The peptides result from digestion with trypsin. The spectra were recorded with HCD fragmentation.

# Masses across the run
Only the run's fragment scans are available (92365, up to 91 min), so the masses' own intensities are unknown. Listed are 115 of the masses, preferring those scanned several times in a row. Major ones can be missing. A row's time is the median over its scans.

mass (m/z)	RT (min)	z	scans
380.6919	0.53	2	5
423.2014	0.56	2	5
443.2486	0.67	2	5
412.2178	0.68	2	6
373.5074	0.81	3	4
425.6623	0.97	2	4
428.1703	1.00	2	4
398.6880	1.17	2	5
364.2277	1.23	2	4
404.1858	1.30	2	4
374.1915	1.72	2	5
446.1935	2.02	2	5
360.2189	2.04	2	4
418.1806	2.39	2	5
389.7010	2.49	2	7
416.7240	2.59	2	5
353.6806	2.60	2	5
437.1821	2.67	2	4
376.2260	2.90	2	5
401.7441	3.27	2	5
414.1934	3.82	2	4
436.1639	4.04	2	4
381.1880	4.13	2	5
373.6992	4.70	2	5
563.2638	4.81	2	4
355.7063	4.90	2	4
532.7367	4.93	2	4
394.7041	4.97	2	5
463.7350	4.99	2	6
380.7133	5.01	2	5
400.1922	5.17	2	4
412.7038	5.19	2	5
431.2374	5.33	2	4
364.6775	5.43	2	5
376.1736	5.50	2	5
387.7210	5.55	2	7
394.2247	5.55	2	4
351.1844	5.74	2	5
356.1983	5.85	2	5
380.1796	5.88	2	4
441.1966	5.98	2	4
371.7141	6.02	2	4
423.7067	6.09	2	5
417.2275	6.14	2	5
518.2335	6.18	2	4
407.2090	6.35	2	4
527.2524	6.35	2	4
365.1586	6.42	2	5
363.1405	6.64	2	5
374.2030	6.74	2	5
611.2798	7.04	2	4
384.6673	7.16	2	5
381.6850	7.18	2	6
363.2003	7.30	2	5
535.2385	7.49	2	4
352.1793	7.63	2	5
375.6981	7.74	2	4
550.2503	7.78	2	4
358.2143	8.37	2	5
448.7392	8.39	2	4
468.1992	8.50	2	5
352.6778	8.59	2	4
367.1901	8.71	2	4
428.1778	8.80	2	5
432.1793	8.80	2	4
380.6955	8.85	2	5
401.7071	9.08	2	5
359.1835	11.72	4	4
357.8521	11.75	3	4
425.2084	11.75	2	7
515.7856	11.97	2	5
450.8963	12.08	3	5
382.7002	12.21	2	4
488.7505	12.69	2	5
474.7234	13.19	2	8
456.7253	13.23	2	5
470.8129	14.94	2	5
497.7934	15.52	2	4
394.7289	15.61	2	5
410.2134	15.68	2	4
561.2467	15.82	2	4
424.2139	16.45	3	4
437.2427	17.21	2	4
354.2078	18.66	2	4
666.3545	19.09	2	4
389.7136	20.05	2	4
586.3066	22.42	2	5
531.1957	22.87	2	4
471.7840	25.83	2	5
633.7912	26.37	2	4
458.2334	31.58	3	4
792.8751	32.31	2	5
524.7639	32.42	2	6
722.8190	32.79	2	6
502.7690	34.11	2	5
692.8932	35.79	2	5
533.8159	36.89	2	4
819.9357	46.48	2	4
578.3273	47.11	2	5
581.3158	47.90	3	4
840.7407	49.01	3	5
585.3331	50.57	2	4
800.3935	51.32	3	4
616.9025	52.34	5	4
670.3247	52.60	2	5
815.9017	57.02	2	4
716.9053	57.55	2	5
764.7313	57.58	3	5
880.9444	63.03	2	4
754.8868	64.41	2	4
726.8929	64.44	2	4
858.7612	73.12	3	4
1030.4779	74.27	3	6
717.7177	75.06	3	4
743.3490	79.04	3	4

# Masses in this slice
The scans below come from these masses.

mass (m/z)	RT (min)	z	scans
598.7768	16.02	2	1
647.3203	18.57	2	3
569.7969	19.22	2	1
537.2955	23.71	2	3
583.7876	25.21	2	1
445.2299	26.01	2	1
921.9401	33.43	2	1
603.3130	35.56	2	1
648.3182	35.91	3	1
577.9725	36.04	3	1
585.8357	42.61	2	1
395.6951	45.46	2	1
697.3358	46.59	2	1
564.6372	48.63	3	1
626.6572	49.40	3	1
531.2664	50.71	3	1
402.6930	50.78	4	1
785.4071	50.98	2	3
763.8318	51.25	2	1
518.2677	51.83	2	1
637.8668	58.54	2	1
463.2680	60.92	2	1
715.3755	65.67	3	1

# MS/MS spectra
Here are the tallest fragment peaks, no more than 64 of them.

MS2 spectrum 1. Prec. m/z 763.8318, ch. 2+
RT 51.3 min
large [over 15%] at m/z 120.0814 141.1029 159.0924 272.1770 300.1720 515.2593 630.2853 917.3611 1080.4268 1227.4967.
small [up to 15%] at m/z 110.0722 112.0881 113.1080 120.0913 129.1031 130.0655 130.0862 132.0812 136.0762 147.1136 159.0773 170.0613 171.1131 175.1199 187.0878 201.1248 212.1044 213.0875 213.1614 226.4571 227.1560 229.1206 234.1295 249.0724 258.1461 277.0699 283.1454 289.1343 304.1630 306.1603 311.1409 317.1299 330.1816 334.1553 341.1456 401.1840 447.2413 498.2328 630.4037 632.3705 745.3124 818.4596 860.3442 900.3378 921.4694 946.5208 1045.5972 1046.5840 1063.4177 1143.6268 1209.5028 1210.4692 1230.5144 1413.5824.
Candidates, best first:
  IWFYGDDDPNER, 99%
Identified fragments: 515.26 y4, 300.17 b2, 1227.50 y10, 272.18 a2, 1080.43 y9, 917.36 y8, 159.09 imm. W, 120.08 imm. F, 630.29 y5, 175.12 y1, 136.08 imm. Y, 745.31 y6, 283.15 internal FY-CO, 306.16 internal WF-CO, 498.23 y4-NH3, 447.24 b3, 860.34 y7, 334.16 internal WF, 1413.58 y11, 304.16 y2, 401.18 y3-NH3, 900.34 y8-NH3, 1210.47 y10-NH3, 341.15 internal PNE, 212.10 internal PN, 213.09 internal DP, 311.14 internal FY, 112.09 imm. R-NH3

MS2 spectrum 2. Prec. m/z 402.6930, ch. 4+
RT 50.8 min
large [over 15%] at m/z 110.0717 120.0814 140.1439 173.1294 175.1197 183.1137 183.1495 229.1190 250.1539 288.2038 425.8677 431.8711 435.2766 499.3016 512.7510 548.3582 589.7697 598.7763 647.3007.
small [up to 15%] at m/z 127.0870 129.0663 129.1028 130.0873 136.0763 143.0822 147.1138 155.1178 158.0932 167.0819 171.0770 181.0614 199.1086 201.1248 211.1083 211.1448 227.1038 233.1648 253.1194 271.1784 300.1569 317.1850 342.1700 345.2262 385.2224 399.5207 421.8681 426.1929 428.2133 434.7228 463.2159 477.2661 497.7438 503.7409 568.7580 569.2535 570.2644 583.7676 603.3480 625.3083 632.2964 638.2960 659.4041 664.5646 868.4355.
Candidates, best first: unassigned

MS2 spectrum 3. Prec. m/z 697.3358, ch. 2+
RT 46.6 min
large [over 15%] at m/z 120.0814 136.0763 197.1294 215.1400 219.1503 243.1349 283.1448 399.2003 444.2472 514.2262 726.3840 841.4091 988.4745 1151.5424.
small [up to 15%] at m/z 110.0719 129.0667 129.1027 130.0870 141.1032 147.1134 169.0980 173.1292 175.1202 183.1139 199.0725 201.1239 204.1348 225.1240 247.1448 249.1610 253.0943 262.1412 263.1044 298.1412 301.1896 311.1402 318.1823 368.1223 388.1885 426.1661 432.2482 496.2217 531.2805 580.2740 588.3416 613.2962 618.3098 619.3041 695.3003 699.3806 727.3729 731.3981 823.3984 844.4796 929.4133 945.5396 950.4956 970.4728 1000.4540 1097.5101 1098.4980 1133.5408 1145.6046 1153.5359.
Candidates, best first:
  EIYFDLVDHDK, 99%
Identified fragments: 136.08 imm. Y, 215.14 a2, 120.08 imm. F, 841.41 y7, 399.20 y3, 988.47 y8, 243.13 b2, 1151.54 y9, 514.23 y4, 726.38 y6, 283.14 internal YF-CO, 426.17 internal YFD, 129.10 y1-H2O, 253.09 internal DH, 613.30 y5, 110.07 imm. H, 147.11 y1, 262.14 y2, 368.12 internal DHD, 823.40 y7-H2O, 225.12 b2-H2O, 388.19 b3-H2O, 130.09 y1-NH3, 496.22 y4-H2O, 311.14 internal YF, 263.10 internal FD, 1133.54 y9-H2O, 970.47 y8-H2O
Probable co-eluting peptide: VFAETLLSSPAEK (2+), giving 247.14 b2, 318.18 b3, 444.25 y4, 531.28 y5, 618.31 y6, 731.40 y7, 844.48 y8, 1145.60 y11

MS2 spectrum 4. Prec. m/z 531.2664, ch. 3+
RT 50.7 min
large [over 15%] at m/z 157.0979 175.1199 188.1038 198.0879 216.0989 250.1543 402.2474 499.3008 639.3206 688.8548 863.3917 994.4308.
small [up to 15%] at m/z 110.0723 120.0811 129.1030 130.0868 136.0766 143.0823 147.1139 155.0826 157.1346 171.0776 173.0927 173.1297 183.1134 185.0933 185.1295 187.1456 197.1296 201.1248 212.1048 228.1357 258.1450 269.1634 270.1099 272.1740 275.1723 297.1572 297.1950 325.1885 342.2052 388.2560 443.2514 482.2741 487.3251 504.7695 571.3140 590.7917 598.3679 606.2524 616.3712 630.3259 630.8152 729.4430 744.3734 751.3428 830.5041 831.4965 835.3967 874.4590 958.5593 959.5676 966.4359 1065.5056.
Candidates, best first:
  NTVPGDVSAMVPGGIR plus a sodium ion in place of a proton (+21.982 Da), site not determined, 90%
Identified fragments: 639.32 y13 2+, 499.30 y5, 250.15 y5 2+, 688.85 y14 2+, 175.12 y1, 994.43 b10, 216.10 b2, 198.09 b2-H2O, 863.39 b9, 402.25 y4, 188.10 a2, 966.44 a10, 835.40 a9, 297.16 b3-H2O, 258.15 internal VSA, 598.37 y6, 482.27 y5-NH3, 228.14 internal GGI, 212.10 internal PGG, 325.19 internal PGGI, 201.12 internal TV, 173.13 internal TV-CO, 590.79 y12 2+, 197.13 internal VP, 183.11 internal TV-H2O, 606.25 b6, 155.08 internal PG

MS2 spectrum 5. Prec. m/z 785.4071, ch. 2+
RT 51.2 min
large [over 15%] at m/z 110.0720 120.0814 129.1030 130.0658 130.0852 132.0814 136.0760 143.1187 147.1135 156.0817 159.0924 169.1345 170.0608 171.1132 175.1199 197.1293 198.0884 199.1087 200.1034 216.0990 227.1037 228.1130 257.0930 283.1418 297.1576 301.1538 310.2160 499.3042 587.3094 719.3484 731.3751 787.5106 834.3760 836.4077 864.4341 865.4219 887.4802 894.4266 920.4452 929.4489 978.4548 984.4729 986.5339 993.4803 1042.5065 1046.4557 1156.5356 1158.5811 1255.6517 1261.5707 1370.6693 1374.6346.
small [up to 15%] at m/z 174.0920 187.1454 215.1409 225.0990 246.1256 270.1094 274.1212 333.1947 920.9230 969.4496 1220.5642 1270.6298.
Against scan 4, the neutral mass is about 21.98 Da lighter. The peaks in common include that scan's b2, y1 and y5.
Candidates, best first:
  NTVPGDVSAMVPGGIR, 90%
Identified fragments: 1255.65 y13, 216.10 b2, 198.09 b2-H2O, 175.12 y1, 499.30 y5, 887.48 y9, 297.16 b3-H2O

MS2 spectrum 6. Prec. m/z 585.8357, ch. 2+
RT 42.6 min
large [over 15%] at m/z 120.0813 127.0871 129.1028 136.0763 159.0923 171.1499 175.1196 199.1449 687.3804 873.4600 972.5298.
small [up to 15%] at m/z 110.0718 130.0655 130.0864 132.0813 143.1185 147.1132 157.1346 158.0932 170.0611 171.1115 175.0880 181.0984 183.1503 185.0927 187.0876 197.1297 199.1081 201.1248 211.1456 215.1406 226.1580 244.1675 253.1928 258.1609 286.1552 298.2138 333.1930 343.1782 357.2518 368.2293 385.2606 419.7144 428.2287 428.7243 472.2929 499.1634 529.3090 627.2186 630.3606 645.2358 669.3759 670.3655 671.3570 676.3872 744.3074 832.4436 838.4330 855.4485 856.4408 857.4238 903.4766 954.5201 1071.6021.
Candidates, best first:
  VVVWGTGSPLR, 99%
Identified fragments: 687.38 y7, 199.14 b2, 873.46 y8, 171.15 a2, 972.53 y9, 159.09 imm. W, 175.12 y1, 630.36 y6, 298.21 b3, 529.31 y5, 258.16 internal VW-CO, 286.16 internal VW, 368.23 y3-NH3, 669.38 y7-H2O, 428.72 y8-NH3 2+, 385.26 y3, 856.44 y8-NH3, 183.15 internal PL-CO, 855.45 y8-H2O, 954.52 y9-H2O, 428.23 y8-H2O 2+, 343.18 internal VWG, 472.29 y4, 211.15 internal PL, 1071.60 y10, 158.09 y1-NH3, 185.09 internal SP

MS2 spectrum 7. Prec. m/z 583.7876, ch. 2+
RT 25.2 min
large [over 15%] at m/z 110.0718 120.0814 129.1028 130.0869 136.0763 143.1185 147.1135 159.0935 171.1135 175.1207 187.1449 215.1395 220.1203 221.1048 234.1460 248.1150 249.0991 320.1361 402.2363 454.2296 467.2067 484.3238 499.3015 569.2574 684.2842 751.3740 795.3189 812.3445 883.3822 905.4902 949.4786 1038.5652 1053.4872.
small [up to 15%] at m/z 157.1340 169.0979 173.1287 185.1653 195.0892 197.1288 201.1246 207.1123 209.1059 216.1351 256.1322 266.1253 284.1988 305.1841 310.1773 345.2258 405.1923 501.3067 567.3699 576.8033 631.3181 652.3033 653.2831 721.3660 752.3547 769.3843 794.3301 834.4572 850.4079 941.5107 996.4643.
Candidates, best first:
  LGIAQDDGSYK, 99%
Identified fragments: 883.38 y8, 129.10 y1-H2O, 147.11 y1, 136.08 imm. Y, 130.09 y1-NH3, 171.11 b2, 684.28 y6, 1053.49 y10, 143.12 a2, 454.23 y4, 812.34 y7, 795.32 y7-NH3, 569.26 y5, 284.20 b3, 752.35 b8-H2O, 310.18 y2, 996.46 y9, 794.33 y7-H2O

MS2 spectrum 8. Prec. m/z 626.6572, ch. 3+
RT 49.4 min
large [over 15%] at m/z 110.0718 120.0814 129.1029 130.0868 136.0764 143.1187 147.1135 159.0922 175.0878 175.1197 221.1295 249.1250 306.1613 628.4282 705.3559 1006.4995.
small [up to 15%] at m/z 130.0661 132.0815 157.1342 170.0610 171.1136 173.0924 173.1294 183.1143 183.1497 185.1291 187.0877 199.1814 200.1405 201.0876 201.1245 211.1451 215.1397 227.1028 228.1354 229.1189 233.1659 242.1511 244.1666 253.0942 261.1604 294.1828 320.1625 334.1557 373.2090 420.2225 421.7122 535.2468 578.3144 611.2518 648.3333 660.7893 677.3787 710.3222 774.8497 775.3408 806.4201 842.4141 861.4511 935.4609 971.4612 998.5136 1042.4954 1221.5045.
Candidates, best first: unknown

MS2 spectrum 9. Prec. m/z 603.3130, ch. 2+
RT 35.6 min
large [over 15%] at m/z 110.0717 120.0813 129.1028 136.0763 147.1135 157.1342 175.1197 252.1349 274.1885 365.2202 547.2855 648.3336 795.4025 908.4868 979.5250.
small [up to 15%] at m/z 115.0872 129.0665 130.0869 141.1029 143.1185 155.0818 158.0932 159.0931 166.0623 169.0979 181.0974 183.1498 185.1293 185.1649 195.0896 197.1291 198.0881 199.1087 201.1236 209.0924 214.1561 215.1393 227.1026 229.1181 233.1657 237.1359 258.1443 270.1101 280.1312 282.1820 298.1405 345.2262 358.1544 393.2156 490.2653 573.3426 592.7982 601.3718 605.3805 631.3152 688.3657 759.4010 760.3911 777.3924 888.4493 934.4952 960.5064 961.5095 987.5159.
Candidates, best first:
  EPAIFTGSEVR, 99%
Identified fragments: 795.40 y7, 648.33 y6, 157.13 internal AI-CO, 120.08 imm. F, 175.12 y1, 547.29 y5, 979.53 y9, 908.49 y8, 274.19 y2, 209.09 b2-H2O, 169.10 internal PA, 393.22 b4-H2O, 199.11 a2, 777.39 y7-H2O, 298.14 b3, 201.12 internal EV-CO, 158.09 y1-NH3, 185.13 internal AI, 141.10 internal PA-CO, 280.13 b3-H2O, 961.51 y9-H2O, 490.27 y4, 227.10 b2, 229.12 internal EV, 282.18 internal PAI

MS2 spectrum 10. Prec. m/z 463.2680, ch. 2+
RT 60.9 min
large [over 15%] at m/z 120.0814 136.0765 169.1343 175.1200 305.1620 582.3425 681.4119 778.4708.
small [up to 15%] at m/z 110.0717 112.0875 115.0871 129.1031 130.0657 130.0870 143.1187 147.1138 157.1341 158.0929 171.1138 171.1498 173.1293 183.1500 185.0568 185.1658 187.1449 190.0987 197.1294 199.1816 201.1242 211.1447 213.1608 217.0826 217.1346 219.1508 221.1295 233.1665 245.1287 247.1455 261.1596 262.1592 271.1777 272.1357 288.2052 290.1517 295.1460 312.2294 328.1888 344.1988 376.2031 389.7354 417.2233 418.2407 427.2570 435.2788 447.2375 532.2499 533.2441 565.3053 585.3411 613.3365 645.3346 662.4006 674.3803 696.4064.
Candidates, best first:
  FPVFFIR, 99%
Identified fragments: 120.08 imm. F, 582.34 y4, 175.12 y1, 681.41 y5, 169.13 internal PV-CO, 778.47 y6, 197.13 internal PV, 217.13 a2, 389.74 y6 2+, 158.09 y1-NH3, 435.28 y3, 245.13 b2, 233.17 internal FI-CO, 219.15 internal VF-CO, 261.16 internal FI, 112.09 imm. R-NH3, 271.18 y2-NH3, 247.15 internal VF, 295.15 internal FF, 288.21 y2, 344.20 b3

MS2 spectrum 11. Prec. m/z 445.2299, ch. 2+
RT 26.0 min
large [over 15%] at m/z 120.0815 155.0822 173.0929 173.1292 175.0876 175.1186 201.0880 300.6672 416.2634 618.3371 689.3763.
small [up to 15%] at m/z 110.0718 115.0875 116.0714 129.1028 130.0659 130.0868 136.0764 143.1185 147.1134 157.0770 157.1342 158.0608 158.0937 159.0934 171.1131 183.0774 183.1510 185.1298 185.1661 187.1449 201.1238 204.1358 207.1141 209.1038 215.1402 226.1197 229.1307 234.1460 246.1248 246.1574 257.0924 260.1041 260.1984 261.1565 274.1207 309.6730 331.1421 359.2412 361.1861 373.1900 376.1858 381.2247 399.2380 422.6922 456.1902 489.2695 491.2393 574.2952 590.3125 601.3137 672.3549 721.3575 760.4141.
Candidates, best first: no confident match

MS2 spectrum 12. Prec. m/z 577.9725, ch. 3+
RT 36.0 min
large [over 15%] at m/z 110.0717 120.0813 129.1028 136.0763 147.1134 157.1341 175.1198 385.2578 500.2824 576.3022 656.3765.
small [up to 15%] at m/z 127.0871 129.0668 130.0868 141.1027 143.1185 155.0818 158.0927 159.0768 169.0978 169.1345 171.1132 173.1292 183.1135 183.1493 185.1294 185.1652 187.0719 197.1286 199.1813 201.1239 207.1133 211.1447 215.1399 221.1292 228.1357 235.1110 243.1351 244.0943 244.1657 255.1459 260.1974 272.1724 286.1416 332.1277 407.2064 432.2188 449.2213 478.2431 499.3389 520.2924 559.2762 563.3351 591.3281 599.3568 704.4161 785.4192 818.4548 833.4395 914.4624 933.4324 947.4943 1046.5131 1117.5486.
Candidates, best first:
  APTHAILNEEGVDLPR, 75%
  APTHALLNEEGVDLPR, 20%
The sequence fits with Ile and with Leu.
Identified fragments under the best match: 656.38 y6, 175.12 y1, 110.07 imm. H, 500.28 y4, 385.26 y3, 591.33 b6, 272.17 y2, 785.42 y7, 255.15 y2-NH3, 478.24 b5, 169.10 b2, 141.10 a2, 704.42 b7, 818.45 b8, 407.21 b4, 599.36 y5, 947.49 b9, 158.09 y1-NH3, 520.29 internal PTHAI, 563.34 a6, 914.46 y8, 449.22 y8-NH3 2+, 286.14 internal EGV

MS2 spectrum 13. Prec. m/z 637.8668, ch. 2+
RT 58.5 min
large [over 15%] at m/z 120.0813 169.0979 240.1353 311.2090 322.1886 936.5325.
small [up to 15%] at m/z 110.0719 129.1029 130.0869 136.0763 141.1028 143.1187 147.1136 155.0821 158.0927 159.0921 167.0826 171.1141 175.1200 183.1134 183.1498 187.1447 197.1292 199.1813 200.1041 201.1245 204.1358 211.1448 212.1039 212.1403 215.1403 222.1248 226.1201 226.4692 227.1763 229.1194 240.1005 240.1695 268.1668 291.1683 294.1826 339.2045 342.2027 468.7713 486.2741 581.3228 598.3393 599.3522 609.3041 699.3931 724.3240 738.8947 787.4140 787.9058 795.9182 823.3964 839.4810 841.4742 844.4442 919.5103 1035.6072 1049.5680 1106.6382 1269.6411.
Candidates, best first:
  APAVPGALFLYR, 99%
Identified fragments: 936.53 y8, 240.14 b3, 169.10 b2, 311.21 a4, 120.08 imm. F, 141.10 a2, 175.12 y1, 268.17 internal PAV, 339.20 b4, 839.48 y7, 136.08 imm. Y, 1106.64 y10, 143.12 internal AV-CO, 468.77 y8 2+, 222.12 b3-H2O, 919.51 y8-NH3, 1035.61 y9, 226.12 internal PGA, 486.27 internal PGALF, 197.13 internal VP, 155.08 internal PG, 212.14 a3, 158.09 y1-NH3, 598.34 y4, 171.11 internal AV

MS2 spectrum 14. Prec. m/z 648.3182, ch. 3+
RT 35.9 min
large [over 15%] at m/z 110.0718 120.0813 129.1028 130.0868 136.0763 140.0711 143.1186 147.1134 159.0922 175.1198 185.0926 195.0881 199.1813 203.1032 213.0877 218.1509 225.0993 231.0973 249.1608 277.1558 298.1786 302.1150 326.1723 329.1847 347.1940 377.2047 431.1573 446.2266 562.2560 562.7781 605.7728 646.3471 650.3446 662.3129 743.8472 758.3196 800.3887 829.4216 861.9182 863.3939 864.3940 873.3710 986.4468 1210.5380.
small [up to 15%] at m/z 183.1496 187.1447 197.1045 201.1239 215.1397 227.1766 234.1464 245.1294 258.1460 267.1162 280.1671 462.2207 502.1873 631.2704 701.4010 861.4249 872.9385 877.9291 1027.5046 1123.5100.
Candidates, best first:
  ETLIYLSHLDHEDTEK, 99%
Identified fragments: 110.07 imm. H, 136.08 imm. Y, 129.10 y1-H2O, 147.11 y1, 225.10 internal SH, 743.85 y12 2+, 213.09 b2-H2O, 130.09 y1-NH3, 605.77 y10 2+, 249.16 internal IY-CO, 986.45 y8, 662.31 y11 2+, 326.17 b3-H2O, 1210.54 y10, 277.16 internal IY, 199.18 internal LI-CO, 800.39 y13 2+, 562.26 y9 2+, 203.10 a2, 231.10 b2, 377.20 y3, 197.10 internal SH-CO, 215.14 internal TL, 187.14 internal TL-CO, 1123.51 y9, 201.12 internal LS, 227.18 internal LI, 258.15 y2-H2O

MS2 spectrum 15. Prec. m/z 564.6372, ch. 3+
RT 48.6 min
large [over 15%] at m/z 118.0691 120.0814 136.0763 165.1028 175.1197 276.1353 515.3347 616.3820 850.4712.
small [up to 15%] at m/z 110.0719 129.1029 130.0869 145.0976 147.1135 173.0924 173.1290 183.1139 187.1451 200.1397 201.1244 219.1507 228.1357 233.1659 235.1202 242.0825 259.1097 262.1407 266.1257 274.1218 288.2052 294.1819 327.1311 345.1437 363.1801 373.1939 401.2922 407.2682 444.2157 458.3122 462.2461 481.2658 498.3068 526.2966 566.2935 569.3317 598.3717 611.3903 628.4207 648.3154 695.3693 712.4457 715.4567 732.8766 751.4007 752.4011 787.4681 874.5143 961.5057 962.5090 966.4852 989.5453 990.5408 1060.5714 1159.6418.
Candidates, best first:
  FVQSVSEEAVGTGLIR, 80%
  FQVSVSEEAVGTGLIR, 5%
Two adjacent residues could be the other way round.
Identified fragments under the best match: 120.08 imm. F, 616.38 y6, 175.12 y1, 715.46 y7, 598.37 y6-H2O, 219.15 a2, 401.29 y3, 228.14 internal AVG, 288.21 y2, 458.31 y4, 462.25 b4

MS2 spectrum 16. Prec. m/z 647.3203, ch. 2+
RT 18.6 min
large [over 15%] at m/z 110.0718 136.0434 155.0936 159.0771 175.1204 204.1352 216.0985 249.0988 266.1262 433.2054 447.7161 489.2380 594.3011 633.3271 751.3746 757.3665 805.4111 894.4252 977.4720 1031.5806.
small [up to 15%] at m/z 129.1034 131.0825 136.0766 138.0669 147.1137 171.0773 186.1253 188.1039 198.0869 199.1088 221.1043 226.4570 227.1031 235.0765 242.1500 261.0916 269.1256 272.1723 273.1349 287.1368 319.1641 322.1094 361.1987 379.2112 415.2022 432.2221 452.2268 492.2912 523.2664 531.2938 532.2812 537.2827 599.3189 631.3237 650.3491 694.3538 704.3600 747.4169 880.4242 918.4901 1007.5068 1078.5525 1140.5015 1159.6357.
Candidates, best first:
  NTALHYAAGYGR, 99%
Identified fragments: 110.07 imm. H, 757.37 y7, 216.10 b2, 894.43 y8, 594.30 y6, 447.72 y8 2+, 175.12 y1, 287.14 b3, 523.27 y5, 1007.51 y9, 1078.55 y10, 269.13 b3-H2O, 452.23 y4, 136.08 imm. Y, 198.09 b2-H2O, 188.10 a2, 537.28 b5

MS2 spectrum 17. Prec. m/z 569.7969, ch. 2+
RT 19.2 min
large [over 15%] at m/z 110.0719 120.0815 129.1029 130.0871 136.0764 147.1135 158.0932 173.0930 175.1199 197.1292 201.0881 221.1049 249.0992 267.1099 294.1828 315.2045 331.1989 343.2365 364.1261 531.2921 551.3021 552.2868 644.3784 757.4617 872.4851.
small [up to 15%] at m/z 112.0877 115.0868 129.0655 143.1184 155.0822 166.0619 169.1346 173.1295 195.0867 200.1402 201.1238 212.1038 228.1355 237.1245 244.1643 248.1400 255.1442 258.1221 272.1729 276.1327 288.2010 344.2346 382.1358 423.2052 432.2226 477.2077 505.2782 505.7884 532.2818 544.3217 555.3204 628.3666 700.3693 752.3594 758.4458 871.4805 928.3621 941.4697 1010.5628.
Candidates, best first:
  EHDLLVQER, 99%
Identified fragments: 175.12 y1, 110.07 imm. H, 872.49 y7, 249.10 b2-H2O, 757.46 y6, 364.13 b3-H2O, 267.11 b2, 644.38 y5, 531.29 y4, 158.09 y1-NH3, 505.28 y8 2+, 112.09 imm. R-NH3, 382.14 b3, 432.22 y3, 477.21 b4-H2O

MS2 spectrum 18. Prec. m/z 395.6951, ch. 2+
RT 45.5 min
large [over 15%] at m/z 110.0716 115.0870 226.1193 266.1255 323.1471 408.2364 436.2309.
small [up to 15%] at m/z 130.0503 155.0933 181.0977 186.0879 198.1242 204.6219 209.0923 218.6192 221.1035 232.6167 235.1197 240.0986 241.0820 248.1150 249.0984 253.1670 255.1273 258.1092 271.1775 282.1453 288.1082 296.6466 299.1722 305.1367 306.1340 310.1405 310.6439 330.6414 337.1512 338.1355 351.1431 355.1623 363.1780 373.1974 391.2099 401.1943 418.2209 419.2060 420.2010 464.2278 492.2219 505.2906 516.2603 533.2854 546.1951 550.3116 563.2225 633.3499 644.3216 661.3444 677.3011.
Candidates, best first:
  EGAPNFR, 70%
Identified fragments: 436.23 y3, 226.12 internal GAP, 355.16 b4, 258.11 b3, 661.34 y6, 533.29 y4, 240.10 b3-H2O, 418.22 y3-H2O, 419.21 y3-NH3, 516.26 y4-NH3, 337.15 b4-H2O, 644.32 y6-NH3

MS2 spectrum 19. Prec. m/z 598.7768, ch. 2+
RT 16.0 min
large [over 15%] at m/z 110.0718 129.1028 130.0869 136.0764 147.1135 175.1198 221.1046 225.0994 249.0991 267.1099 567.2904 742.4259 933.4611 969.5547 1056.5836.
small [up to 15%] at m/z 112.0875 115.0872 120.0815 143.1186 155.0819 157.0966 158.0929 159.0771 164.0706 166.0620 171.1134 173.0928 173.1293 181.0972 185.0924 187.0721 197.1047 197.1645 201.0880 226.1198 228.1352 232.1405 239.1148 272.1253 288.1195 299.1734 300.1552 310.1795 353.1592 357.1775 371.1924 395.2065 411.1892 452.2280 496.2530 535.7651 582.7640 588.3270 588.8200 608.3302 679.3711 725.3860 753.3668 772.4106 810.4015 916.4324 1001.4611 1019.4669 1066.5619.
Candidates, best first:
  EAGEMASSSSLK, 90%
Identified fragments: 129.10 y1-H2O, 147.11 y1, 130.09 y1-NH3, 201.09 b2, 173.09 a2, 679.37 y7, 810.40 y8, 608.33 y6

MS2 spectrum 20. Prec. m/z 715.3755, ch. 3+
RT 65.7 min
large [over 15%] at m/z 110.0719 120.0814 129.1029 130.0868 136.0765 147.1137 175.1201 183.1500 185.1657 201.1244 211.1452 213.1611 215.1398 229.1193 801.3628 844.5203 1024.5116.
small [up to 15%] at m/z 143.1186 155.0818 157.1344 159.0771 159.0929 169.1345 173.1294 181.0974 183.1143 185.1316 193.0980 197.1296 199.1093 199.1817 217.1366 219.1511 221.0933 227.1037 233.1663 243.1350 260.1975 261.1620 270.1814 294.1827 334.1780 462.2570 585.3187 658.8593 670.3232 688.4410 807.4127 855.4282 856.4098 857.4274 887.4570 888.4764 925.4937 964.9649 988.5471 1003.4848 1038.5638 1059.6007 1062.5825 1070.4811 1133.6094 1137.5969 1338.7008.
Candidates, best first:
  IVGYLEEEAIHSYTEFLK picked at isotope +3, 80%
Identified fragments: 120.08 imm. F, 185.17 a2, 136.08 imm. Y, 129.10 y1-H2O, 147.11 y1, 110.07 imm. H, 213.16 b2, 130.09 y1-NH3, 1024.51 y8, 887.46 y7, 270.18 b3, 260.20 y2, 964.96 y16 2+, 1137.60 y9, 334.18 internal GYL

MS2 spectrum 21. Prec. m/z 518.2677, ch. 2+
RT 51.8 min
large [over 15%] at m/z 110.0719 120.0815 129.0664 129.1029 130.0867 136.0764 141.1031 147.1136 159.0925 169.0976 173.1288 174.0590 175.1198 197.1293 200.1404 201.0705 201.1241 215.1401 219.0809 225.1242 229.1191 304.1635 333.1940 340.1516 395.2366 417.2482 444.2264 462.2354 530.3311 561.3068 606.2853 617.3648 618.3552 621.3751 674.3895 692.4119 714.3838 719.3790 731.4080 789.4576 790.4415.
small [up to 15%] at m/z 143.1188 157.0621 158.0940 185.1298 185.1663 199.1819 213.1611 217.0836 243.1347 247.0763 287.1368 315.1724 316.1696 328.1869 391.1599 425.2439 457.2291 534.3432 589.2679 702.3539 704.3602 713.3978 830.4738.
Candidates, best first:
  MDPASFVLR, 99%
Identified fragments: 175.12 y1, 120.08 imm. F, 692.41 y6, 621.38 y5, 395.24 y7 2+, 219.08 a2, 247.08 b2, 158.09 y1-NH3, 534.34 y4

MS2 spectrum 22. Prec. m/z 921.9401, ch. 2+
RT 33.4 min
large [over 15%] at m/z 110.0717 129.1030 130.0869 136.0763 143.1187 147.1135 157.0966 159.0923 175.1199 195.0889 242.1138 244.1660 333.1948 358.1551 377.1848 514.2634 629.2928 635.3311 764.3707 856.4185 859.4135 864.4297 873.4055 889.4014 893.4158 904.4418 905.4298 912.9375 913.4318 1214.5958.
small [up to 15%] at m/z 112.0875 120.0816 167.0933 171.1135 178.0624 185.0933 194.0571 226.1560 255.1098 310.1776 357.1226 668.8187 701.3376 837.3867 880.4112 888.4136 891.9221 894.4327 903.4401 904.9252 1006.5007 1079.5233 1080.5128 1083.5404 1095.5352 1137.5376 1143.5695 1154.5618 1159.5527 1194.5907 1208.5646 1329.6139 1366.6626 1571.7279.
Candidates, best first:
  DRQ(deam)LDAHLEEQFGAGR, 95%
Identified fragments: 629.29 b5, 1214.60 y11, 864.43 y15 2+, 913.43 p-NH3 2+, 175.12 y1, 110.07 imm. H, 912.94 p-H2O 2+, 893.42 y8, 764.37 y7, 514.26 b4, 635.33 y6, 1143.57 y10, 1079.52 b9, 1006.50 y9, 120.08 imm. F, 255.11 b2-NH3, 837.39 b7, 112.09 imm. R-NH3, 1208.56 b10, 668.82 b11 2+, 1571.73 y14, 1329.61 y12

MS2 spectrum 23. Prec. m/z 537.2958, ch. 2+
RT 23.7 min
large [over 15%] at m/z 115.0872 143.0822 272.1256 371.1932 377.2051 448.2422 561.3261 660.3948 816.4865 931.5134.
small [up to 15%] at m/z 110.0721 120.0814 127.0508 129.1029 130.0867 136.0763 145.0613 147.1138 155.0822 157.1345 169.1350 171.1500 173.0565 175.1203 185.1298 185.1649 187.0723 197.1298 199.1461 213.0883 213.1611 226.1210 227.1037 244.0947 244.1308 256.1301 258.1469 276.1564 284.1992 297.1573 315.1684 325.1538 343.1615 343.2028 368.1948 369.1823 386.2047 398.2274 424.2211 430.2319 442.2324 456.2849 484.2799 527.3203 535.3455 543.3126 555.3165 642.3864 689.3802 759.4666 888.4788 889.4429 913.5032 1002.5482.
Candidates, best first:
  AAN(deam)GVVIATEK, 99%
Identified fragments: 115.09 a2, 660.39 y6, 143.08 b2, 931.51 y9, 561.33 y5, 448.24 y4, 272.13 internal N(deam)GV, 377.21 y3, 371.19 internal N(deam)GVV, 816.49 y8, 129.10 y1-H2O, 759.47 y7, 147.11 y1, 145.06 internal N(deam)G-CO, 185.16 internal VI-CO, 276.16 y2, 430.23 y4-H2O, 258.15 y2-H2O, 244.09 internal AN(deam)G, 343.16 internal AN(deam)GV, 187.07 internal AN(deam), 173.06 internal N(deam)G, 213.16 internal VI, 913.50 y9-H2O, 543.31 y5-H2O, 185.13 internal IA, 1002.55 y10, 130.09 y1-NH3, 171.15 internal VV-CO, 157.13 internal IA-CO, 284.20 internal VIA, 199.15 internal VV, 642.39 y6-H2O

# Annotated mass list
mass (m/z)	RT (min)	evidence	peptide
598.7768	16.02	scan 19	EAGEMASSSSLK
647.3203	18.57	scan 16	NTALHYAAGYGR
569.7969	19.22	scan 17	EHDLLVQER
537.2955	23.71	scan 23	AAN(deam)GVVIATEK
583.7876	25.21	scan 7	LGIAQDDGSYK
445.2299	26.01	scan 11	unknown
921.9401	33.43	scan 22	DRQ(deam)LDAHLEEQFGAGR
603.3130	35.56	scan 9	EPAIFTGSEVR
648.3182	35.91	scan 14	ETLIYLSHLDHEDTEK
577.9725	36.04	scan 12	APTHAILNEEGVDLPR (I or L uncertain)
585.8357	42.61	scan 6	VVVWGTGSPLR
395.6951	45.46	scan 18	EGAPNFR (uncertain)
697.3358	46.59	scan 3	EIYFDLVDHDK
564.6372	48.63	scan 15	FVQSVSEEAVGTGLIR (uncertain)
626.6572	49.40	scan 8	unknown
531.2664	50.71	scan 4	NTVPGDVSAMVPGGIR, carrying a sodium ion in place of a proton (+21.982 Da) at an undetermined site
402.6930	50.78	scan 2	unknown
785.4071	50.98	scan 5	NTVPGDVSAMVPGGIR
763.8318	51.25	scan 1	IWFYGDDDPNER
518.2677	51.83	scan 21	MDPASFVLR
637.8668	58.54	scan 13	APAVPGALFLYR
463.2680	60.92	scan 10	FPVFFIR
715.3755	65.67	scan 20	IVGYLEEEAIHSYTEFLK picked at isotope +3 (uncertain)